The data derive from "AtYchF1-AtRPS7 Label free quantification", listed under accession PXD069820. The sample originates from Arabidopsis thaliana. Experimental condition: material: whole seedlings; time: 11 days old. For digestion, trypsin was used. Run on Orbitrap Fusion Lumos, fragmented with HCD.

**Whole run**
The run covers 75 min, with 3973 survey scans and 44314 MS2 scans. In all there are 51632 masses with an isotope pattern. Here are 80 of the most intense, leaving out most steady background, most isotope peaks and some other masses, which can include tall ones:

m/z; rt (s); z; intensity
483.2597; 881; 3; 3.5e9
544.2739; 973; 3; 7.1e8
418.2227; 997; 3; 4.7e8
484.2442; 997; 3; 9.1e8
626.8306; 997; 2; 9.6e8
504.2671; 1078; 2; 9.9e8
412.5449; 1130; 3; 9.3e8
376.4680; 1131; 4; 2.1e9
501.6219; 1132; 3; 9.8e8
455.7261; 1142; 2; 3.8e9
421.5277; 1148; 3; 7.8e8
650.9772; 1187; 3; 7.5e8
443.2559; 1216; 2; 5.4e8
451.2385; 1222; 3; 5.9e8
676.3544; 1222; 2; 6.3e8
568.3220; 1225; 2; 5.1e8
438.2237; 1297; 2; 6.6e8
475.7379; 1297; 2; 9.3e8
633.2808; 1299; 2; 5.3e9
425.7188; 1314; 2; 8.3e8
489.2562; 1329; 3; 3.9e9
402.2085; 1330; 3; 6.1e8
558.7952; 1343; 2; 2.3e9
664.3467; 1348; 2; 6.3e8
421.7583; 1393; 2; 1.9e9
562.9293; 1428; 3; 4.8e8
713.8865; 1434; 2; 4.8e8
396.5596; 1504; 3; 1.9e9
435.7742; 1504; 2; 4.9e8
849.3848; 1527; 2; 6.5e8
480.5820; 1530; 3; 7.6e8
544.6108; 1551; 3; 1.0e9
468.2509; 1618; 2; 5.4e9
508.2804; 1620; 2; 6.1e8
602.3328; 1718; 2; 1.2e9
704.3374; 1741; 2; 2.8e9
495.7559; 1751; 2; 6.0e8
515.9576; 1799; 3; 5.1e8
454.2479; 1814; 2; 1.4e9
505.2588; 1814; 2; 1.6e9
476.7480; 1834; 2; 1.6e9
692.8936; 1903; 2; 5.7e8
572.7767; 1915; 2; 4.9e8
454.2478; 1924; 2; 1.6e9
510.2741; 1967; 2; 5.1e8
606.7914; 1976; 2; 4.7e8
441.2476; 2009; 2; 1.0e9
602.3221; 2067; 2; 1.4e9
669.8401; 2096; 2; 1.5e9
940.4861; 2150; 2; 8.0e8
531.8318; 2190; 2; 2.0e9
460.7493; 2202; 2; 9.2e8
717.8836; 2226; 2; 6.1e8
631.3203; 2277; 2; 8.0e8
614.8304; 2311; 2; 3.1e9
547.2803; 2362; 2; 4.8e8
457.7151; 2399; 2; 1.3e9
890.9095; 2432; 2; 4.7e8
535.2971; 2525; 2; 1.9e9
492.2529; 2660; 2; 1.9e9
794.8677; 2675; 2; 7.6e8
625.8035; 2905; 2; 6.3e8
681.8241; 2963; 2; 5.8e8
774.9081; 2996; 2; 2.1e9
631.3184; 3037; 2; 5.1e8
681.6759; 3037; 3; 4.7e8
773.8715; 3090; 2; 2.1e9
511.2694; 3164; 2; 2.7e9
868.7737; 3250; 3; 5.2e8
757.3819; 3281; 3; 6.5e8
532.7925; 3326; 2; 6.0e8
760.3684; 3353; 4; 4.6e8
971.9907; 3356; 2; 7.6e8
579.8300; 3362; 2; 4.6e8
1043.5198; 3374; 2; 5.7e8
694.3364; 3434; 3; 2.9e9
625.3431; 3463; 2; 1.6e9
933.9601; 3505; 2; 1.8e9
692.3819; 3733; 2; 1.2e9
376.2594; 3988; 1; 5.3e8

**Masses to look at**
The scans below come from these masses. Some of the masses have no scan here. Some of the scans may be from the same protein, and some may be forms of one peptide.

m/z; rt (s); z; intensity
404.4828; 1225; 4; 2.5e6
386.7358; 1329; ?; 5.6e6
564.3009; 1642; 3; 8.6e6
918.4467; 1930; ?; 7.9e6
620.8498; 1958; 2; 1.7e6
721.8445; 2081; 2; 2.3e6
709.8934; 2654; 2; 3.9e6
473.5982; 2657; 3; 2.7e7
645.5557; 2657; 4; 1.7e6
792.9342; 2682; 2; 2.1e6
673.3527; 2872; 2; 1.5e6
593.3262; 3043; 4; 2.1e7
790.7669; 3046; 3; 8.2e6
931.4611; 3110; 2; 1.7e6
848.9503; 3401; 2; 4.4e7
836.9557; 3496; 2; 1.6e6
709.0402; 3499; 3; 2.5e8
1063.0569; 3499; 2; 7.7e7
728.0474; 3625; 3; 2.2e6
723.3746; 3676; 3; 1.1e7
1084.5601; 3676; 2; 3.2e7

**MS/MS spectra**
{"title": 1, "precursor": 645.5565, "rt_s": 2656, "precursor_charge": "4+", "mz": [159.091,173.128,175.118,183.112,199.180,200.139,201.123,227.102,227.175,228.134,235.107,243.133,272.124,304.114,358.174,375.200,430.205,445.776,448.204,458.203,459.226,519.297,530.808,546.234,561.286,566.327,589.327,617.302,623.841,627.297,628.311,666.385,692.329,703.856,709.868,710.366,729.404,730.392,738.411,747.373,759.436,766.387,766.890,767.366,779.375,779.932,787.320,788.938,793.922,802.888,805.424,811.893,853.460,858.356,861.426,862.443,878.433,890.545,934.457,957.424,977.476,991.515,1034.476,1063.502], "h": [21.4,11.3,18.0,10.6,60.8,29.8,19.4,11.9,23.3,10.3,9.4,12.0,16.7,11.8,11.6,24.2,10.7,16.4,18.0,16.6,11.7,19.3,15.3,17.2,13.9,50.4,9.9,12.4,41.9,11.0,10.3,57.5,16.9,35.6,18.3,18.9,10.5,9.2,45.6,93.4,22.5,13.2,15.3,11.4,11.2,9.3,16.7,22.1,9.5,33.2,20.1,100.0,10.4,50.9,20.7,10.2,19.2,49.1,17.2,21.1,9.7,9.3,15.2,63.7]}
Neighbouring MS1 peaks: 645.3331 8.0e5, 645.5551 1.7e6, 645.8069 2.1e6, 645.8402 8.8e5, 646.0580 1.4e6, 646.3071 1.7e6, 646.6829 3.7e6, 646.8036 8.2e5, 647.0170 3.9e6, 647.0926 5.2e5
Ions assigned: 175.118 is y1, 519.297 is y4, 530.808 is y9^2+, 566.327 is y10^2+, 623.841 is y11^2+, 703.856 is y12^2+, 747.373 is y13^2+, 811.893 is y14^2+, 861.426 is y15^2+, 1034.476 is y18^2+, 228.134 is b2, 375.200 is b3, 787.320 is b6, 858.356 is b7, 957.424 is b8, 617.302 is y5-17, 729.404 is y6-18, 802.888 is y14-18^2+, 358.174 is b3-17, 200.139 is a2, 173.128 is int SL-28, 183.112 is int SL-18, 201.123 is int SL, 304.114 is int DST
Plausible peptides: {"NIFHDC(cam)AVESC(cam)DASLLLDSTRR": 0.99}
Source protein: Peroxidase 42 (PER42, Q9SB81)
Likely co-fragmented peptide: LIEEIMIGEDK [z=2] - 227.175 is b2, 448.204 is y4, 561.286 is y5, 692.329 is y6, 934.457 is y8, 1063.502 is y9

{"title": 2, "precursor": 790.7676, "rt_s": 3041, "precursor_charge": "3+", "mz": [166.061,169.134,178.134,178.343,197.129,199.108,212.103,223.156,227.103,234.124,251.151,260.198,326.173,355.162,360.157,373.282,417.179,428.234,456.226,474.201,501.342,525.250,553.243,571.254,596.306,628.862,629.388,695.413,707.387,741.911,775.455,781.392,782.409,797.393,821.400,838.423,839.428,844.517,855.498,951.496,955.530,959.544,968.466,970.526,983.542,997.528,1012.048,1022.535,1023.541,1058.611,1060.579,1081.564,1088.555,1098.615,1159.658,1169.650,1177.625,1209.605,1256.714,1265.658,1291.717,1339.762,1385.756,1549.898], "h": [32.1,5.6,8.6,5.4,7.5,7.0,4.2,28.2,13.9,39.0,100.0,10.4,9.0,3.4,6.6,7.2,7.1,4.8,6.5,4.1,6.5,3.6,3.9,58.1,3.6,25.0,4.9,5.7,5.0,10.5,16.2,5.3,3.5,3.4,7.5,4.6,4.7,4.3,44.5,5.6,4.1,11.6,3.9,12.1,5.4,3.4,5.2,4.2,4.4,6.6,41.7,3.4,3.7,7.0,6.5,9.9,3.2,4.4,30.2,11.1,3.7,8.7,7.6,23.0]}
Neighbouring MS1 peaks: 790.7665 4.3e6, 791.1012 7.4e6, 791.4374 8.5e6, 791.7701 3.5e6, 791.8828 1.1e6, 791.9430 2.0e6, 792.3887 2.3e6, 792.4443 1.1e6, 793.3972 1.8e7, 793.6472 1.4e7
Ions assigned: 260.198 is y2, 373.282 is y3, 501.342 is y5, 855.498 is y8, 970.526 is y9, 1098.615 is y10, 1169.650 is y11, 1339.762 is y13, 1549.898 is y15, 775.455 is y15^2+, 983.542 is y19^2+, 1012.048 is y20^2+, 1060.579 is y21^2+, 707.387 is y21^3+, 251.151 is b2, 821.400 is b8, 1088.555 is b11, 223.156 is a2, 199.108 is int PE-28, 212.103 is int PGG, 227.103 is int PE, 355.162 is int PEQ, 360.157 is int PFD, 417.179 is int GPFD, 456.226 is int PGGPF, 571.254 is int PGGPFD, 596.306 is int PEQGAL
Plausible peptides: {"LHPGGPFDPLGLAKDPEQGALLK": 0.99}
Source protein: Chlorophyll a-b binding protein CP26, chloroplastic (LHCB5, Q9XF89)
Likely co-fragmented peptide: VPEPTVDETIQILK [z=2] - 197.129 is b2, 326.173 is b3, 844.517 is y7, 959.544 is y8, 968.466 is b9, 1058.611 is y9, 1159.658 is y10, 1209.605 is b11, 1256.714 is y11, 1385.756 is y12

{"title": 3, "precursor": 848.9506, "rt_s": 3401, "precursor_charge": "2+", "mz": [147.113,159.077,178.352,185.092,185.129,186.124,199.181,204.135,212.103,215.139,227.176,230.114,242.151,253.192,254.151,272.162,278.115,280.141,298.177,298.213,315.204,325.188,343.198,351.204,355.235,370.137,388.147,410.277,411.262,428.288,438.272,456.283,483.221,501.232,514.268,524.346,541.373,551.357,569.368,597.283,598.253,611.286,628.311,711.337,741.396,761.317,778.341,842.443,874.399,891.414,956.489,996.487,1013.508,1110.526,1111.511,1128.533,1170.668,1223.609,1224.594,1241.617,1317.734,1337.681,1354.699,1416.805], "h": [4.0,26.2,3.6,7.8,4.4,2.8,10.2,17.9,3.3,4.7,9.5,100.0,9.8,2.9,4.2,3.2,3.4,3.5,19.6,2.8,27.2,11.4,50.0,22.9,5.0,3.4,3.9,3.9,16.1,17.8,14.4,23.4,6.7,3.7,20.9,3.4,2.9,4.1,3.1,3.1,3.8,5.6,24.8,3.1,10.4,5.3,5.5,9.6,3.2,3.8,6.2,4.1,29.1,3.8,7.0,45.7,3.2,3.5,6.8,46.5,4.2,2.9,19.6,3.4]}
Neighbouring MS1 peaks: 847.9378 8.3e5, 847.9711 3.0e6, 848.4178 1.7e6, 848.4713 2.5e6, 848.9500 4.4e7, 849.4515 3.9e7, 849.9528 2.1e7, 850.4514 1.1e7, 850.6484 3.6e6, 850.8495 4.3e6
Ions assigned: 147.113 is y1, 204.135 is y2, 351.204 is y3, 514.268 is y4, 628.311 is y5, 741.396 is y6, 842.443 is y7, 1013.508 is y9, 1128.533 is y10, 1241.617 is y11, 1354.699 is y12, 159.077 is b2, 230.114 is b3, 343.198 is b4, 456.283 is b5, 569.368 is b6, 186.124 is y2-18, 611.286 is y5-17, 996.487 is y9-17, 1110.526 is y10-18, 1111.511 is y10-17, 1223.609 is y11-18, 1224.594 is y11-17, 1337.681 is y12-17, 212.103 is b3-18, 325.188 is b4-18, 438.272 is b5-18, 551.357 is b6-18, 315.204 is a4, 428.288 is a5, 541.373 is a6, 185.129 is int AL, 199.181 is int LL-28, 215.139 is int TL, 227.176 is int LL, 242.151 is int GAL, 278.115 is int NY, 298.213 is int ALL, 355.235 is int GALL, 388.147 is int DGNT
Plausible peptides: {"TGALLLDGNTLNYFGK": 0.99}
Source protein: Chlorophyll a-b binding protein CP26, chloroplastic (LHCB5, Q9XF89)

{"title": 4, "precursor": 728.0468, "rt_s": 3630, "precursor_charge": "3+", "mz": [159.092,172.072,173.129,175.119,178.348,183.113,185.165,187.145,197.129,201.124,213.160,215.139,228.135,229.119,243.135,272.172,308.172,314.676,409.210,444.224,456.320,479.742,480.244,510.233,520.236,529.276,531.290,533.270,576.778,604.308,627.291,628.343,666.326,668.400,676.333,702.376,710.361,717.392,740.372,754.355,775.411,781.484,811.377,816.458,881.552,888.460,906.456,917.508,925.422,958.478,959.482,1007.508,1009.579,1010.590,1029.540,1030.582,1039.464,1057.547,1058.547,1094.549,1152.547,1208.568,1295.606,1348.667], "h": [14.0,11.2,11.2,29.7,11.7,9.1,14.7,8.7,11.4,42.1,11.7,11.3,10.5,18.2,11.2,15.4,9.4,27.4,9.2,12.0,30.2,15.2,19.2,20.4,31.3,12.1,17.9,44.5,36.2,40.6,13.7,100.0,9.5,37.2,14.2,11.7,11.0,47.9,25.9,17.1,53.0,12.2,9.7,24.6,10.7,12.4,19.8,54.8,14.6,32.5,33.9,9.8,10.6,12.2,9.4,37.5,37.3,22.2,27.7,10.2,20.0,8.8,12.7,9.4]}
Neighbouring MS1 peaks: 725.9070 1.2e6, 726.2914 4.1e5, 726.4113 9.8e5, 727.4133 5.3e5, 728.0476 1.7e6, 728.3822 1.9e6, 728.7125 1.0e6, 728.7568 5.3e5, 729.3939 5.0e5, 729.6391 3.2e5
Ions assigned: 175.119 is y1, 533.270 is y5, 604.308 is y6, 717.392 is y7, 816.458 is y8, 917.508 is y9, 308.172 is b2, 510.233 is b4, 754.355 is b6, 811.377 is b7, 925.422 is b8, 1039.464 is b9, 520.236 is b9^2+, 1152.547 is b10, 576.778 is b10^2+, 1348.667 is b12-18
Plausible peptides: {"H(cam)LSDPFGNNLLTVIAGTAER": 0.60, "(cam)-HLSDPFGNNLLTVIAGTAER": 0.10}
The site of the modification is ambiguous.
Source protein: Chlorophyll a-b binding protein CP26, chloroplastic (LHCB5, Q9XF89), if the peptide is right

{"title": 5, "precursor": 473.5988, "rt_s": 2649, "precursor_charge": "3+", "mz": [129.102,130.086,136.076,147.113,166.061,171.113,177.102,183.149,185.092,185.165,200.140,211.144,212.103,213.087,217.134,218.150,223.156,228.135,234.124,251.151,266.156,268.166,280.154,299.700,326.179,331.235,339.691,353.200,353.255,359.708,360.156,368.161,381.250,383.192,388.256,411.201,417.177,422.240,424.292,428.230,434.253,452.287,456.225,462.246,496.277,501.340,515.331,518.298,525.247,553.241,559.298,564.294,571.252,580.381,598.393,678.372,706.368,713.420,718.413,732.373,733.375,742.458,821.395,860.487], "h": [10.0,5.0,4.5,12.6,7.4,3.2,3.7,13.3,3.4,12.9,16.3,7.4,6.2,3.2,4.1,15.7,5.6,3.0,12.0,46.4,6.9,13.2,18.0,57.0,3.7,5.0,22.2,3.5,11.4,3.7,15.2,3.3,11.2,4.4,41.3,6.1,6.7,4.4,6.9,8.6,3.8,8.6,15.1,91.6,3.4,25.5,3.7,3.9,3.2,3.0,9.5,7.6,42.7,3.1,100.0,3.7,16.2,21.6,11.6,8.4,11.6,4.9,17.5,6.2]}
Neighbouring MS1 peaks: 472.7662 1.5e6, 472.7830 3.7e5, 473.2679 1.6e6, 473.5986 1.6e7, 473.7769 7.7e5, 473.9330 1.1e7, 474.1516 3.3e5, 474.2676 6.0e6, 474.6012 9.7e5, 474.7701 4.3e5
Relative to scan 2, the neutral mass is about 951.51 Da lighter. Shared peaks include scan 2's b2 and b8. Shifted by that mass, divided by the ion's charge: that scan's y10 to 147.113 (y1 here), y11 to 218.150 (y2 here), y13 to 388.256 (y4 here), y15 to 598.393 (y6 here), y15^2+ to 299.700 (y6^2+ here).
Ions assigned: 147.113 is y1, 218.150 is y2, 331.235 is y3, 388.256 is y4, 501.340 is y5, 598.393 is y6, 299.700 is y6^2+, 713.420 is y7, 860.487 is y8, 251.151 is b2, 462.246 is b5, 559.298 is b6, 280.154 is b6^2+, 706.368 is b7, 821.395 is b8, 411.201 is b8^2+, 129.102 is y1-18, 130.086 is y1-17, 200.140 is y2-18, 223.156 is a2, 434.253 is a5, 678.372 is a7, 171.113 is int LG, 183.149 is int PL-28, 185.092 is int DP-28, 211.144 is int PL, 212.103 is int PGG, 213.087 is int DP, 268.166 is int PLG, 360.156 is int PFD, 381.250 is int PLGL, 383.192 is int DPLG, 417.177 is int GPFD, 452.287 is int PLGLA, 456.225 is int PGGPF, 571.252 is int PGGPFD
Plausible peptides: {"LHPGGPFDPLGLAK": 0.99}
Source protein: Chlorophyll a-b binding protein CP26, chloroplastic (LHCB5, Q9XF89)

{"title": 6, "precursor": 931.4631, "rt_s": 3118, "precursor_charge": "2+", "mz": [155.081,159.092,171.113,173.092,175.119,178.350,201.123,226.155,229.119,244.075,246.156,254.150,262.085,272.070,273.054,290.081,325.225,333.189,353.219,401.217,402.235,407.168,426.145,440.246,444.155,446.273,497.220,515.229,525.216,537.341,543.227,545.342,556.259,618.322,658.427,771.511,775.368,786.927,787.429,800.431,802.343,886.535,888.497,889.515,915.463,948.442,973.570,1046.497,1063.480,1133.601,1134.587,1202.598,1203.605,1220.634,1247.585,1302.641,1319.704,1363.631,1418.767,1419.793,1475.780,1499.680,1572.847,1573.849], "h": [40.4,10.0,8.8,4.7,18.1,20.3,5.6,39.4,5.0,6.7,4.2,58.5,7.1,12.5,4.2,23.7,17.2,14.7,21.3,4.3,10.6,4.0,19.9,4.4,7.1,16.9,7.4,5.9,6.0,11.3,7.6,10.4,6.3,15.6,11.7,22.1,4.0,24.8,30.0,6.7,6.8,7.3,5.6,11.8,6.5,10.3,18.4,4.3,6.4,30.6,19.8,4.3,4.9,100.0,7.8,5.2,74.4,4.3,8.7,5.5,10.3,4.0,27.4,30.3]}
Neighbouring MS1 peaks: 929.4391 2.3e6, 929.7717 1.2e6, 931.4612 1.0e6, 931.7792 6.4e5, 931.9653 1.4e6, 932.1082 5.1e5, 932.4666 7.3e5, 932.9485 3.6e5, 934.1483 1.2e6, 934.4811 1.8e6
Ions assigned: 175.119 is y1, 246.156 is y2, 333.189 is y3, 446.273 is y4, 545.342 is y5, 658.427 is y6, 771.511 is y7, 886.535 is y8, 973.570 is y9, 1133.601 is y10, 1220.634 is y11, 1319.704 is y12, 1418.767 is y13, 1475.780 is y14, 1572.847 is y15, 786.927 is y15^2+, 290.081 is b2, 444.155 is b4, 543.227 is b5, 1203.605 is y11-17, 272.070 is b2-18, 426.145 is b4-18, 525.216 is b5-18, 262.085 is a2, 515.229 is a5, 155.081 is int PG, 201.123 is int LS, 229.119 is int DI, 254.150 is int PGV, 353.219 is int PGVV, 787.429 is y15^2+ isotope, 1573.849 is y15 isotope
Plausible peptides: {"EC(cam)PGVVSC(cam)SDILVLSAR": 0.99}
Source protein: Peroxidase 42 (PER42, Q9SB81)

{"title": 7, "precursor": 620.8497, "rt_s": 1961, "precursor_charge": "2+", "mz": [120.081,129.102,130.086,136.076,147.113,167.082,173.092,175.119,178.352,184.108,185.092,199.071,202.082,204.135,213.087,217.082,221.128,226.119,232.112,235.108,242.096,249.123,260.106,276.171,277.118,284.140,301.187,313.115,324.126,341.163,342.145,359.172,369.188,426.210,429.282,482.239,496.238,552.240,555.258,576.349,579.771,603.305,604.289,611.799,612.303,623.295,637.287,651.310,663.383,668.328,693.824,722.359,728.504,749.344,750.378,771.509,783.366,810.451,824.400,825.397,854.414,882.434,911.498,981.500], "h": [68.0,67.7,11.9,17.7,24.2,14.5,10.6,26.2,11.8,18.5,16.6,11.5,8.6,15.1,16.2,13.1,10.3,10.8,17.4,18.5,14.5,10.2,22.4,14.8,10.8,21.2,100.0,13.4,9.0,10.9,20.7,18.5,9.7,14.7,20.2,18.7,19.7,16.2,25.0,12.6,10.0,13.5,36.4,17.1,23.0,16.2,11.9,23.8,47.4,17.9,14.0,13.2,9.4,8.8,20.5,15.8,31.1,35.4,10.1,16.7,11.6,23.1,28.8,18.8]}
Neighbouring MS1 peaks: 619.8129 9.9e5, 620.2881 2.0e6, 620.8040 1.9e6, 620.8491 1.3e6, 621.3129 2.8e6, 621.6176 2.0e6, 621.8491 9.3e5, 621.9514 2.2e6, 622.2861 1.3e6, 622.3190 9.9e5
Ions assigned: 147.113 is y1, 771.509 is y7, 213.087 is b2, 824.400 is b8, 129.102 is y1-18, 130.086 is y1-17, 185.092 is a2
Plausible peptides: {"DPEQGALLK(carb)VK": 0.40}
Source protein: Chlorophyll a-b binding protein CP26, chloroplastic (LHCB5, Q9XF89), if the peptide is right

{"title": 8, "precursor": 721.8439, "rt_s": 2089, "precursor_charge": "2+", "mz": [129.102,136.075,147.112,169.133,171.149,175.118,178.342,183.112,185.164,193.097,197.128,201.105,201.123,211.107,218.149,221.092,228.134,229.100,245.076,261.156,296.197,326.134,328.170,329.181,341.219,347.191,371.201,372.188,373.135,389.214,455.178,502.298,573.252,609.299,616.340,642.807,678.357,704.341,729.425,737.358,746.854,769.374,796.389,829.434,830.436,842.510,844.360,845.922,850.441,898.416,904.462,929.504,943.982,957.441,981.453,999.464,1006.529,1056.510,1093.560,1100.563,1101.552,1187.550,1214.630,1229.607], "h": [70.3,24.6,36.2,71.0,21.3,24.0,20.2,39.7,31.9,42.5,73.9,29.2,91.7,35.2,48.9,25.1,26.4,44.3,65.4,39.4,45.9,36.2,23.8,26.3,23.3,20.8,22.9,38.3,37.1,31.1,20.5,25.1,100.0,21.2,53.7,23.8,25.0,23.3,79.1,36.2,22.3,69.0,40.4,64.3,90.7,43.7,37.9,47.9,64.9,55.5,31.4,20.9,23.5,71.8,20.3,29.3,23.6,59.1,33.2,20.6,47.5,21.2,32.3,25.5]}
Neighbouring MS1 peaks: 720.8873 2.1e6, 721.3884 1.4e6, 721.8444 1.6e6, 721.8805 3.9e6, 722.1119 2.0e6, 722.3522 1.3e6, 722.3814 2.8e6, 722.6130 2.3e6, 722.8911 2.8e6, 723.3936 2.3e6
Ions assigned: 175.118 is y1, 844.360 is y6, 957.441 is y7, 1056.510 is y8, 1187.550 is y9, 642.807 is y10^2+, 228.134 is a3, 136.075 is immonium Y
Plausible peptides: {"GTPMVLDNNYYR": 0.90}
Source protein: Peroxidase 42 (PER42, Q9SB81)
Likely co-fragmented peptide: EVDEQILNIQNK [z=2] - 147.112 is y1, 261.156 is y2, 389.214 is y3, 502.298 is y4, 616.340 is y5, 729.425 is y6, 842.510 is y7, 1214.630 is y10

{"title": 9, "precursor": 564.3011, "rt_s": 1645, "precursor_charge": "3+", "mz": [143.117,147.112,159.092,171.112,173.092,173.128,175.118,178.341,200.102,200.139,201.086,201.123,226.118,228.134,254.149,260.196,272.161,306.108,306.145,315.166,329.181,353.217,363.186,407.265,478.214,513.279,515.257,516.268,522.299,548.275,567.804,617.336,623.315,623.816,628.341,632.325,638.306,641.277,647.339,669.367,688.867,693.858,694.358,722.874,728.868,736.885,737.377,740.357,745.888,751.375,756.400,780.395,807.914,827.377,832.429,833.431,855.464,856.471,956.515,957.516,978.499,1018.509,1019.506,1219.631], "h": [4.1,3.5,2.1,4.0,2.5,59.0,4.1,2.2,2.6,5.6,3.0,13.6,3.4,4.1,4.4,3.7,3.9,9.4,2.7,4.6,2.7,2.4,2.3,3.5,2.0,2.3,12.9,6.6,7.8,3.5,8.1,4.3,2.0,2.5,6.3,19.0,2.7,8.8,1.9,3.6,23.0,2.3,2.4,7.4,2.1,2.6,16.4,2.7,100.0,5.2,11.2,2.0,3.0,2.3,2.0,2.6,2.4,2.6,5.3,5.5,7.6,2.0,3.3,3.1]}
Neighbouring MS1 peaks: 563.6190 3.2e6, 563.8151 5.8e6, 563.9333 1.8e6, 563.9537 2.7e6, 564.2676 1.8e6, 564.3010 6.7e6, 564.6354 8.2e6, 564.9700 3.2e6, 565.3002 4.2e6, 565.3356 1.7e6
Ions assigned: 175.118 is y1, 617.336 is y5, 780.395 is y6, 978.499 is y8, 567.804 is y9^2+, 632.325 is y10^2+, 688.867 is y11^2+, 745.888 is y12^2+, 201.123 is b2, 315.166 is b3, 623.315 is y10-18^2+, 623.816 is y10-17^2+, 736.885 is y12-18^2+, 737.377 is y12-17^2+, 173.128 is a2, 200.139 is int LN-28, 228.134 is int LN, 329.181 is int TNL, 513.279 is int NIER
Plausible peptides: {"SLNIERPTYTNLNR": 0.99}
Source protein: Tubulin alpha-6 chain (TUBA6, P29511)

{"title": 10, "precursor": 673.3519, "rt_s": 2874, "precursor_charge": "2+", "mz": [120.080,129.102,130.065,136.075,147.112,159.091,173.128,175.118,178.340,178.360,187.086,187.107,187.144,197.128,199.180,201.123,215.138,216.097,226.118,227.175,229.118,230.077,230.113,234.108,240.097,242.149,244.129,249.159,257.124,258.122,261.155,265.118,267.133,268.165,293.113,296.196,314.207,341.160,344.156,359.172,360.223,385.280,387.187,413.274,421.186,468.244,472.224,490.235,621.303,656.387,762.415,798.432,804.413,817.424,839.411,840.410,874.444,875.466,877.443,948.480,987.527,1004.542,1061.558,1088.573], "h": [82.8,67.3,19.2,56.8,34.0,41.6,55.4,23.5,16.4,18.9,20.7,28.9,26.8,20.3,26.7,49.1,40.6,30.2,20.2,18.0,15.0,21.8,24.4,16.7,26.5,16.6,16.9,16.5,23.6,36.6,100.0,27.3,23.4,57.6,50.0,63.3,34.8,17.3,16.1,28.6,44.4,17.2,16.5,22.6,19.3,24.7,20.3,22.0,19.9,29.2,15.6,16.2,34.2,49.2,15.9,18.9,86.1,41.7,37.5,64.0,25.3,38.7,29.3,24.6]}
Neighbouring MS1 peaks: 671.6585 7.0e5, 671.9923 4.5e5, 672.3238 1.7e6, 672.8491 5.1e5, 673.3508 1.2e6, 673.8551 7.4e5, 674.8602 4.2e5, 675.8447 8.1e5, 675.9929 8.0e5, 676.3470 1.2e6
Ions assigned: 147.112 is y1, 261.155 is y2, 421.186 is y3, 621.303 is y5, 817.424 is y7, 874.444 is y8, 987.527 is y9, 1088.573 is y10, 258.122 is b2, 359.172 is b3, 129.102 is y1-18, 244.129 is y2-17, 341.160 is b3-18, 268.165 is int IGP, 159.091 is immonium W
Plausible peptides: {"AWTIGPVSLC(cam)NK": 0.99}
Source protein: UDP-glycosyltransferase 73C5 (UGT73C5, Q9ZQ94) (or a close relative)

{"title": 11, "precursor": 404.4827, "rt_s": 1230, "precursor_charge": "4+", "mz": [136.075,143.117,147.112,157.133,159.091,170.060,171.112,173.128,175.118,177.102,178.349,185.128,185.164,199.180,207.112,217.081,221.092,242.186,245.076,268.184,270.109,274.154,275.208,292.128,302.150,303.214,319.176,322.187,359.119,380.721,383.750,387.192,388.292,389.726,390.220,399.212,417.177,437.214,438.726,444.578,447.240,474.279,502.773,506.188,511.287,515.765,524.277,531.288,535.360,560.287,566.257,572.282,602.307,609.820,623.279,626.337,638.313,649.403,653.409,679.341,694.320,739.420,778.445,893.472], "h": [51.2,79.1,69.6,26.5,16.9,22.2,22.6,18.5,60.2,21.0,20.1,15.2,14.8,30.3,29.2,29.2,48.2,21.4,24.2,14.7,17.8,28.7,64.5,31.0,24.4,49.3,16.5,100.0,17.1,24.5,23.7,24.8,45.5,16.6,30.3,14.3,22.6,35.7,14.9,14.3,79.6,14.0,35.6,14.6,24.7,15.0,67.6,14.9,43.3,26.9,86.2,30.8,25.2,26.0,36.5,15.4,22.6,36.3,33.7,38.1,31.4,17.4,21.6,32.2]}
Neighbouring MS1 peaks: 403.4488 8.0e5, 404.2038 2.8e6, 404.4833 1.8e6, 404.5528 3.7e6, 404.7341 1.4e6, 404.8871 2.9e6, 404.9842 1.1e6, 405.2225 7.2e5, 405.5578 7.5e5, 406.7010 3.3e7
Ions assigned: 175.118 is y1, 303.214 is y2, 626.337 is y5, 739.420 is y6, 502.773 is y8^2+, 560.287 is y9^2+, 609.820 is y10^2+, 444.578 is y11^3+, 171.112 is b2, 143.117 is a2
Plausible peptides: {"GLLLVDHQLAHDKR": 0.99}
Source protein: Peroxidase 42 (PER42, Q9SB81)

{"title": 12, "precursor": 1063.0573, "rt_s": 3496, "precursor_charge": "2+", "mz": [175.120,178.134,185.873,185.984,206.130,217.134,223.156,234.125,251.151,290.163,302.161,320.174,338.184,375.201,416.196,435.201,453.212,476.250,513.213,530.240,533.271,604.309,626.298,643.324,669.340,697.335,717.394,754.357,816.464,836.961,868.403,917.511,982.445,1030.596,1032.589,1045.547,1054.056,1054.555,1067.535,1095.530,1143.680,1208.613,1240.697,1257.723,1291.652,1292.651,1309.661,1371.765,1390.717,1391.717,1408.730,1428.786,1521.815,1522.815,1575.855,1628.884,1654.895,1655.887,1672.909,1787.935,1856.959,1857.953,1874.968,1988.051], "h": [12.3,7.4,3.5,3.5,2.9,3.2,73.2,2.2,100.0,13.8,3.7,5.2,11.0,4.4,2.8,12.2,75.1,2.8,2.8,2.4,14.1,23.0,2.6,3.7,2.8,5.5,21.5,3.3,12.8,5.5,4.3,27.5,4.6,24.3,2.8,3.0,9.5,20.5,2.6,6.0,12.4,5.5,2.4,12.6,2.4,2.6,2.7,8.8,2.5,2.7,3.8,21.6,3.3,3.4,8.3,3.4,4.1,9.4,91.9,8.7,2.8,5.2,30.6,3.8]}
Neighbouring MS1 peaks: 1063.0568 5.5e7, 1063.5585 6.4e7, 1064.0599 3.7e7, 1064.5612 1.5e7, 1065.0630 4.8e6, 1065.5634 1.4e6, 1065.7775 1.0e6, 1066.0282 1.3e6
Ions assigned: 175.120 is y1, 375.201 is y3, 476.250 is y4, 533.271 is y5, 604.309 is y6, 717.394 is y7, 816.464 is y8, 917.511 is y9, 1030.596 is y10, 1143.680 is y11, 1257.723 is y12, 1371.765 is y13, 1428.786 is y14, 1575.855 is y15, 1672.909 is y16, 836.961 is y16^2+, 1787.935 is y17, 1874.968 is y18, 1988.051 is y19, 251.151 is b2, 338.184 is b3, 453.212 is b4, 697.335 is b6, 754.357 is b7, 868.403 is b8, 982.445 is b9, 1095.530 is b10, 1208.613 is b11, 1309.661 is b12, 1408.730 is b13, 1521.815 is b14, 1240.697 is y12-17, 1654.895 is y16-18, 1655.887 is y16-17, 1856.959 is y18-18, 1857.953 is y18-17, 320.174 is b3-18, 435.201 is b4-18, 1291.652 is b12-18, 1390.717 is b13-18, 223.156 is a2, 669.340 is a6, 1067.535 is a10, 1054.056 is p-18^2+, 1054.555 is p-17^2+, 416.196 is int PFGN, 530.240 is int PFGNN, 643.324 is int PFGNNL, 1292.651 is b12-18 isotope, 1391.717 is b13-18 isotope, 1522.815 is b14 isotope
Plausible peptides: {"HLSDPFGNNLLTVIAGTAER": 0.99}
Source protein: Chlorophyll a-b binding protein CP26, chloroplastic (LHCB5, Q9XF89)

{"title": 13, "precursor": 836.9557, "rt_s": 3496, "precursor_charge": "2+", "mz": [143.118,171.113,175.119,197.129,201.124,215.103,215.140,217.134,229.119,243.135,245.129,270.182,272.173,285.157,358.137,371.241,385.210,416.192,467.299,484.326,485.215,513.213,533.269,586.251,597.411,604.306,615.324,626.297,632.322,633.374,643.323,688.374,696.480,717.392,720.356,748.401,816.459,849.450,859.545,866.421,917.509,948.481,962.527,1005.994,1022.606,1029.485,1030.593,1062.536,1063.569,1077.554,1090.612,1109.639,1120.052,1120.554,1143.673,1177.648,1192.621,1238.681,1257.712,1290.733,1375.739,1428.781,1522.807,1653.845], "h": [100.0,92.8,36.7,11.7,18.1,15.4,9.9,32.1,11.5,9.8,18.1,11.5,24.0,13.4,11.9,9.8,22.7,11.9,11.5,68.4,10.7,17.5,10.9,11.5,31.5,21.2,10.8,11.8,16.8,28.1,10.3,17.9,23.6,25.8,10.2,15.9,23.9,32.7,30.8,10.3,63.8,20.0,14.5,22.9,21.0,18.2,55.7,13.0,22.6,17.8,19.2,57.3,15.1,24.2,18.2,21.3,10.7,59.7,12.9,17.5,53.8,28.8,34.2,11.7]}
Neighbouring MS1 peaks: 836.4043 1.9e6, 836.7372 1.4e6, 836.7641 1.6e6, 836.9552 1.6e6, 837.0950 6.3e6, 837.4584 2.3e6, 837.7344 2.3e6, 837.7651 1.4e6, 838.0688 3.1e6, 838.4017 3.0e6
Against scan 12, the neutral mass is about 452.20 Da lighter. Recurring here: that scan's y6, y7, y8, y9, y10, y11, y12 and y14. Shifted by that mass: that scan's b6 to 245.129 (b2 here), b8 to 416.192 (b4 here), b10 to 643.323 (b6 here).
Ions assigned: 175.119 is y1, 533.269 is y5, 604.306 is y6, 717.392 is y7, 816.459 is y8, 917.509 is y9, 1030.593 is y10, 1143.673 is y11, 1257.712 is y12, 1428.781 is y14, 245.129 is b2, 416.192 is b4, 643.323 is b6, 513.213 is b5-17, 626.297 is b6-17, 217.134 is a2, 615.324 is a6
Plausible peptides: {"PFGNNLLTVIAGTAER": 0.99}
Source protein: Chlorophyll a-b binding protein CP26, chloroplastic (LHCB5, Q9XF89)

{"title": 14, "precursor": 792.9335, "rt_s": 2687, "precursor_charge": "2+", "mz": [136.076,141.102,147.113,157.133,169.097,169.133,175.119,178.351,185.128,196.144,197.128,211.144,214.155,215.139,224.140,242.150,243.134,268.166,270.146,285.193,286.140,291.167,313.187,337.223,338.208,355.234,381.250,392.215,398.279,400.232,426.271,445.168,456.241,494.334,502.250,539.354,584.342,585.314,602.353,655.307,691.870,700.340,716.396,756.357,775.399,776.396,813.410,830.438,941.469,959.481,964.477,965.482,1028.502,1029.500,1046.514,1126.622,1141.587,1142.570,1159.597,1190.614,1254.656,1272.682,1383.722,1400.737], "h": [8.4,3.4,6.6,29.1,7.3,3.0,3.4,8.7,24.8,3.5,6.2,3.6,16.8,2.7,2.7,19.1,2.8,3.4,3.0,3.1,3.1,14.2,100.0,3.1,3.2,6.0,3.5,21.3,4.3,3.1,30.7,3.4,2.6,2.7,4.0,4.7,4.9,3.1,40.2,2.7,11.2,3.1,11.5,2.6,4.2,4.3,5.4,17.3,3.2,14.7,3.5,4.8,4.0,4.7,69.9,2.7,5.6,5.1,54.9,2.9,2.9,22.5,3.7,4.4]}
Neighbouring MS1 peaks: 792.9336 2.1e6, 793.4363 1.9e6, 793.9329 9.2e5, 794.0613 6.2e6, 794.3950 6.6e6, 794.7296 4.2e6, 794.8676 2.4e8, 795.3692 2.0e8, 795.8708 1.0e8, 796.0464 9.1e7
Ions assigned: 147.113 is y1, 291.167 is y3, 392.215 is y4, 602.353 is y6, 716.396 is y7, 830.438 is y8, 959.481 is y9, 1046.514 is y10, 1159.597 is y11, 1272.682 is y12, 1400.737 is y13, 185.128 is b2, 313.187 is b3, 426.271 is b4, 539.354 is b5, 584.342 is y6-18, 813.410 is y8-17, 941.469 is y9-18, 1028.502 is y10-18, 1141.587 is y11-18, 1142.570 is y11-17, 1383.722 is y13-17, 691.870 is y13-18^2+, 157.133 is a2, 285.193 is a3, 398.279 is a4, 197.128 is int LT-18, 211.144 is int PL, 214.155 is int IQ-28, 215.139 is int LT, 242.150 is int IQ, 355.234 is int IQI, 445.168 is int SENN, 1029.500 is y10-18 isotope
Plausible peptides: {"AIQILSENNPLTGSK": 0.99}
Source protein: Peroxidase 42 (PER42, Q9SB81)

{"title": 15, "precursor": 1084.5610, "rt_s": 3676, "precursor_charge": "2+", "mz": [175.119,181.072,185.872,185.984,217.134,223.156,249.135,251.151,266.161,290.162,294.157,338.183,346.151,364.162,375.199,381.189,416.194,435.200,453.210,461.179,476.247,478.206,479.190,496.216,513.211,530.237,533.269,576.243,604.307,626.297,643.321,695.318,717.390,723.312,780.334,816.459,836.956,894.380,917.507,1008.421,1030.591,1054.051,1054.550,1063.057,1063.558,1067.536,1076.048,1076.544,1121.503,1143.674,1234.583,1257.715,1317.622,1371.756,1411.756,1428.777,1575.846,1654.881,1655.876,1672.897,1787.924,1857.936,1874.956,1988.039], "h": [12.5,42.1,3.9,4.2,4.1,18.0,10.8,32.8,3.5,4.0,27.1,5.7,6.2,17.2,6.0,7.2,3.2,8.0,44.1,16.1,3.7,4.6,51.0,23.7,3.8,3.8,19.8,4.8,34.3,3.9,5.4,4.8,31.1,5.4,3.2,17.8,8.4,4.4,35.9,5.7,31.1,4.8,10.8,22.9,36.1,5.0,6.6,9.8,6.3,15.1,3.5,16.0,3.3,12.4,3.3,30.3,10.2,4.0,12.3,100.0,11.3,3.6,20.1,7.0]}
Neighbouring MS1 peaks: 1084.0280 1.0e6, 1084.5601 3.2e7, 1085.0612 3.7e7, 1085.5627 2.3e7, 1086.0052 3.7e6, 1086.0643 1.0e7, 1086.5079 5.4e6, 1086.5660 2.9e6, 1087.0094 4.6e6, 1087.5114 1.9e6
Compared with scan 12, the neutral mass is about 43.01 Da heavier. Recurring here: scan 12's y13, y14, y15, y16, y16^2+, y17, y18 and y19. Shifted by that mass: scan 12's b2 to 294.157, b3 to 381.189, b4 to 496.216.
Ions assigned: 175.119 is y1, 375.199 is y3, 476.247 is y4, 533.269 is y5, 604.307 is y6, 717.390 is y7, 816.459 is y8, 917.507 is y9, 1030.591 is y10, 1143.674 is y11, 1257.715 is y12, 1371.756 is y13, 1428.777 is y14, 1575.846 is y15, 1672.897 is y16, 836.956 is y16^2+, 1787.924 is y17, 1874.956 is y18, 1988.039 is y19, 181.072 is b1, 294.157 is b2, 381.189 is b3, 496.216 is b4, 1411.756 is y14-17, 1654.881 is y16-18, 1655.876 is y16-17, 1857.936 is y18-17, 478.206 is b4-18, 894.380 is b8-17, 1008.421 is b9-17, 1121.503 is b10-17, 1234.583 is b11-17, 266.161 is a2, 1076.048 is p-17^2+, 416.194 is int PFGN, 530.237 is int PFGNN, 643.321 is int PFGNNL, 1076.544 is p-17^2+ isotope
Plausible peptides: {"(carb)-HLSDPFGNNLLTVIAGTAER": 0.90}
Source protein: Chlorophyll a-b binding protein CP26, chloroplastic (LHCB5, Q9XF89)

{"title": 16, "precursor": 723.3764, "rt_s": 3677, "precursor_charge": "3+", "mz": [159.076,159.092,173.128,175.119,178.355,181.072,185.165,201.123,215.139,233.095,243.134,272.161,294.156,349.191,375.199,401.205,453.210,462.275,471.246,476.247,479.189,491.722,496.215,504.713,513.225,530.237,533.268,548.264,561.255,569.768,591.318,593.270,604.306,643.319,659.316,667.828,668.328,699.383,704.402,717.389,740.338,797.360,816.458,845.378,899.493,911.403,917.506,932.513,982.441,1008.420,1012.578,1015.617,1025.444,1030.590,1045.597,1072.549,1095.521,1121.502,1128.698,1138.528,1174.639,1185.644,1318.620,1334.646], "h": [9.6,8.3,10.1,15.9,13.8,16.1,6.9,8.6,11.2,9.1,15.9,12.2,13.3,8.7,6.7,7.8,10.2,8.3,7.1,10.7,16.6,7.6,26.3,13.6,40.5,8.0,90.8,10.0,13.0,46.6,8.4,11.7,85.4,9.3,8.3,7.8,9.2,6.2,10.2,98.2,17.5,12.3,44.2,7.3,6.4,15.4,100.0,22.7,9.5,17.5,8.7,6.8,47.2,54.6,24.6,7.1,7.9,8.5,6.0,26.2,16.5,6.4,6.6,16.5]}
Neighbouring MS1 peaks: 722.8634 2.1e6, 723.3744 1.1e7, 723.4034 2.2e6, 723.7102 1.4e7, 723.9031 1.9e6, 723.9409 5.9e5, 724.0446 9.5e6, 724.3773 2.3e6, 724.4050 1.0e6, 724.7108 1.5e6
Same neutral mass as scan 15, at another charge and at about the same time. Recurring here: that scan's y3, y4, y5, y6, y7, y8, y9 and y10.
Ions assigned: 175.119 is y1, 375.199 is y3, 476.247 is y4, 533.268 is y5, 604.306 is y6, 717.389 is y7, 816.458 is y8, 917.506 is y9, 1030.590 is y10, 181.072 is b1, 294.156 is b2, 496.215 is b4, 593.270 is b5, 740.338 is b6, 797.360 is b7, 911.403 is b8, 1025.444 is b9, 513.225 is b9^2+, 1138.528 is b10, 569.768 is b10^2+, 699.383 is y7-18, 899.493 is y9-18, 1012.578 is y10-18, 1008.420 is b9-17, 504.713 is b9-17^2+, 1121.502 is b10-17, 561.255 is b10-17^2+, 1334.646 is b12-18, 667.828 is b12-18^2+, 159.076 is int GT, 173.128 is int LS-28, 201.123 is int LS, 215.139 is int LT, 530.237 is int PFGNN, 643.319 is int PFGNNL, 668.328 is b12-18^2+ isotope
Plausible peptides: {"(carb)-HLSDPFGNNLLTVIAGTAER": 0.65}
Source protein: Chlorophyll a-b binding protein CP26, chloroplastic (LHCB5, Q9XF89), if the peptide is right

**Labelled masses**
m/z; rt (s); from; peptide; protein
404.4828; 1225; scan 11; GLLLVDHQLAHDKR; PER42
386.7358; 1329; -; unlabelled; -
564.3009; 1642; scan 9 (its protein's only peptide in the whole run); SLNIERPTYTNLNR; TUBA6 (rests on one peptide)
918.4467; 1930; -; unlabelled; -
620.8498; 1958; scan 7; DPEQGALLK(carb)VK (only a guess); LHCB5, if the peptide is right
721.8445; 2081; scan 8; GTPMVLDNNYYR; PER42
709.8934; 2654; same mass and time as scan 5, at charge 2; LHPGGPFDPLGLAK; LHCB5
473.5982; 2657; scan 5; LHPGGPFDPLGLAK; LHCB5
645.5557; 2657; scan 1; NIFHDC(cam)AVESC(cam)DASLLLDSTRR; PER42
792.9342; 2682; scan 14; AIQILSENNPLTGSK; PER42
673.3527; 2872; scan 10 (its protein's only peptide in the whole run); AWTIGPVSLC(cam)NK; UGT73C5 (or a close relative) (rests on one peptide)
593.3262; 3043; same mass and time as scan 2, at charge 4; LHPGGPFDPLGLAKDPEQGALLK; LHCB5
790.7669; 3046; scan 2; LHPGGPFDPLGLAKDPEQGALLK; LHCB5
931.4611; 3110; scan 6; EC(cam)PGVVSC(cam)SDILVLSAR; PER42
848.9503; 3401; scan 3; TGALLLDGNTLNYFGK; LHCB5
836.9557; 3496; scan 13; PFGNNLLTVIAGTAER; LHCB5
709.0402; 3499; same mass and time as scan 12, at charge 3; HLSDPFGNNLLTVIAGTAER; LHCB5
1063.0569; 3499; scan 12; HLSDPFGNNLLTVIAGTAER; LHCB5
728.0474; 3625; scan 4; H(cam)LSDPFGNNLLTVIAGTAER (uncertain); LHCB5, if the peptide is right
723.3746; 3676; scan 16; (carb)-HLSDPFGNNLLTVIAGTAER (uncertain); LHCB5, if the peptide is right
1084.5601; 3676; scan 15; (carb)-HLSDPFGNNLLTVIAGTAER; LHCB5

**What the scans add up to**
- Scans 1, 6, 8, 11 and 14: 5 peptides of Peroxidase 42 (PER42, Q9SB81). These scans cover residues 68-89, 118-134, 249-260, 267-280 and 302-316 of its 330 residues.
- Scans 2, 3, 5, 12, 13 and 15: 5 peptides of Chlorophyll a-b binding protein CP26, chloroplastic (LHCB5, Q9XF89). These scans cover residues 150-165, 200-222 and 257-276 of its 280 residues. Scans 4, 7 and 16 may belong here too.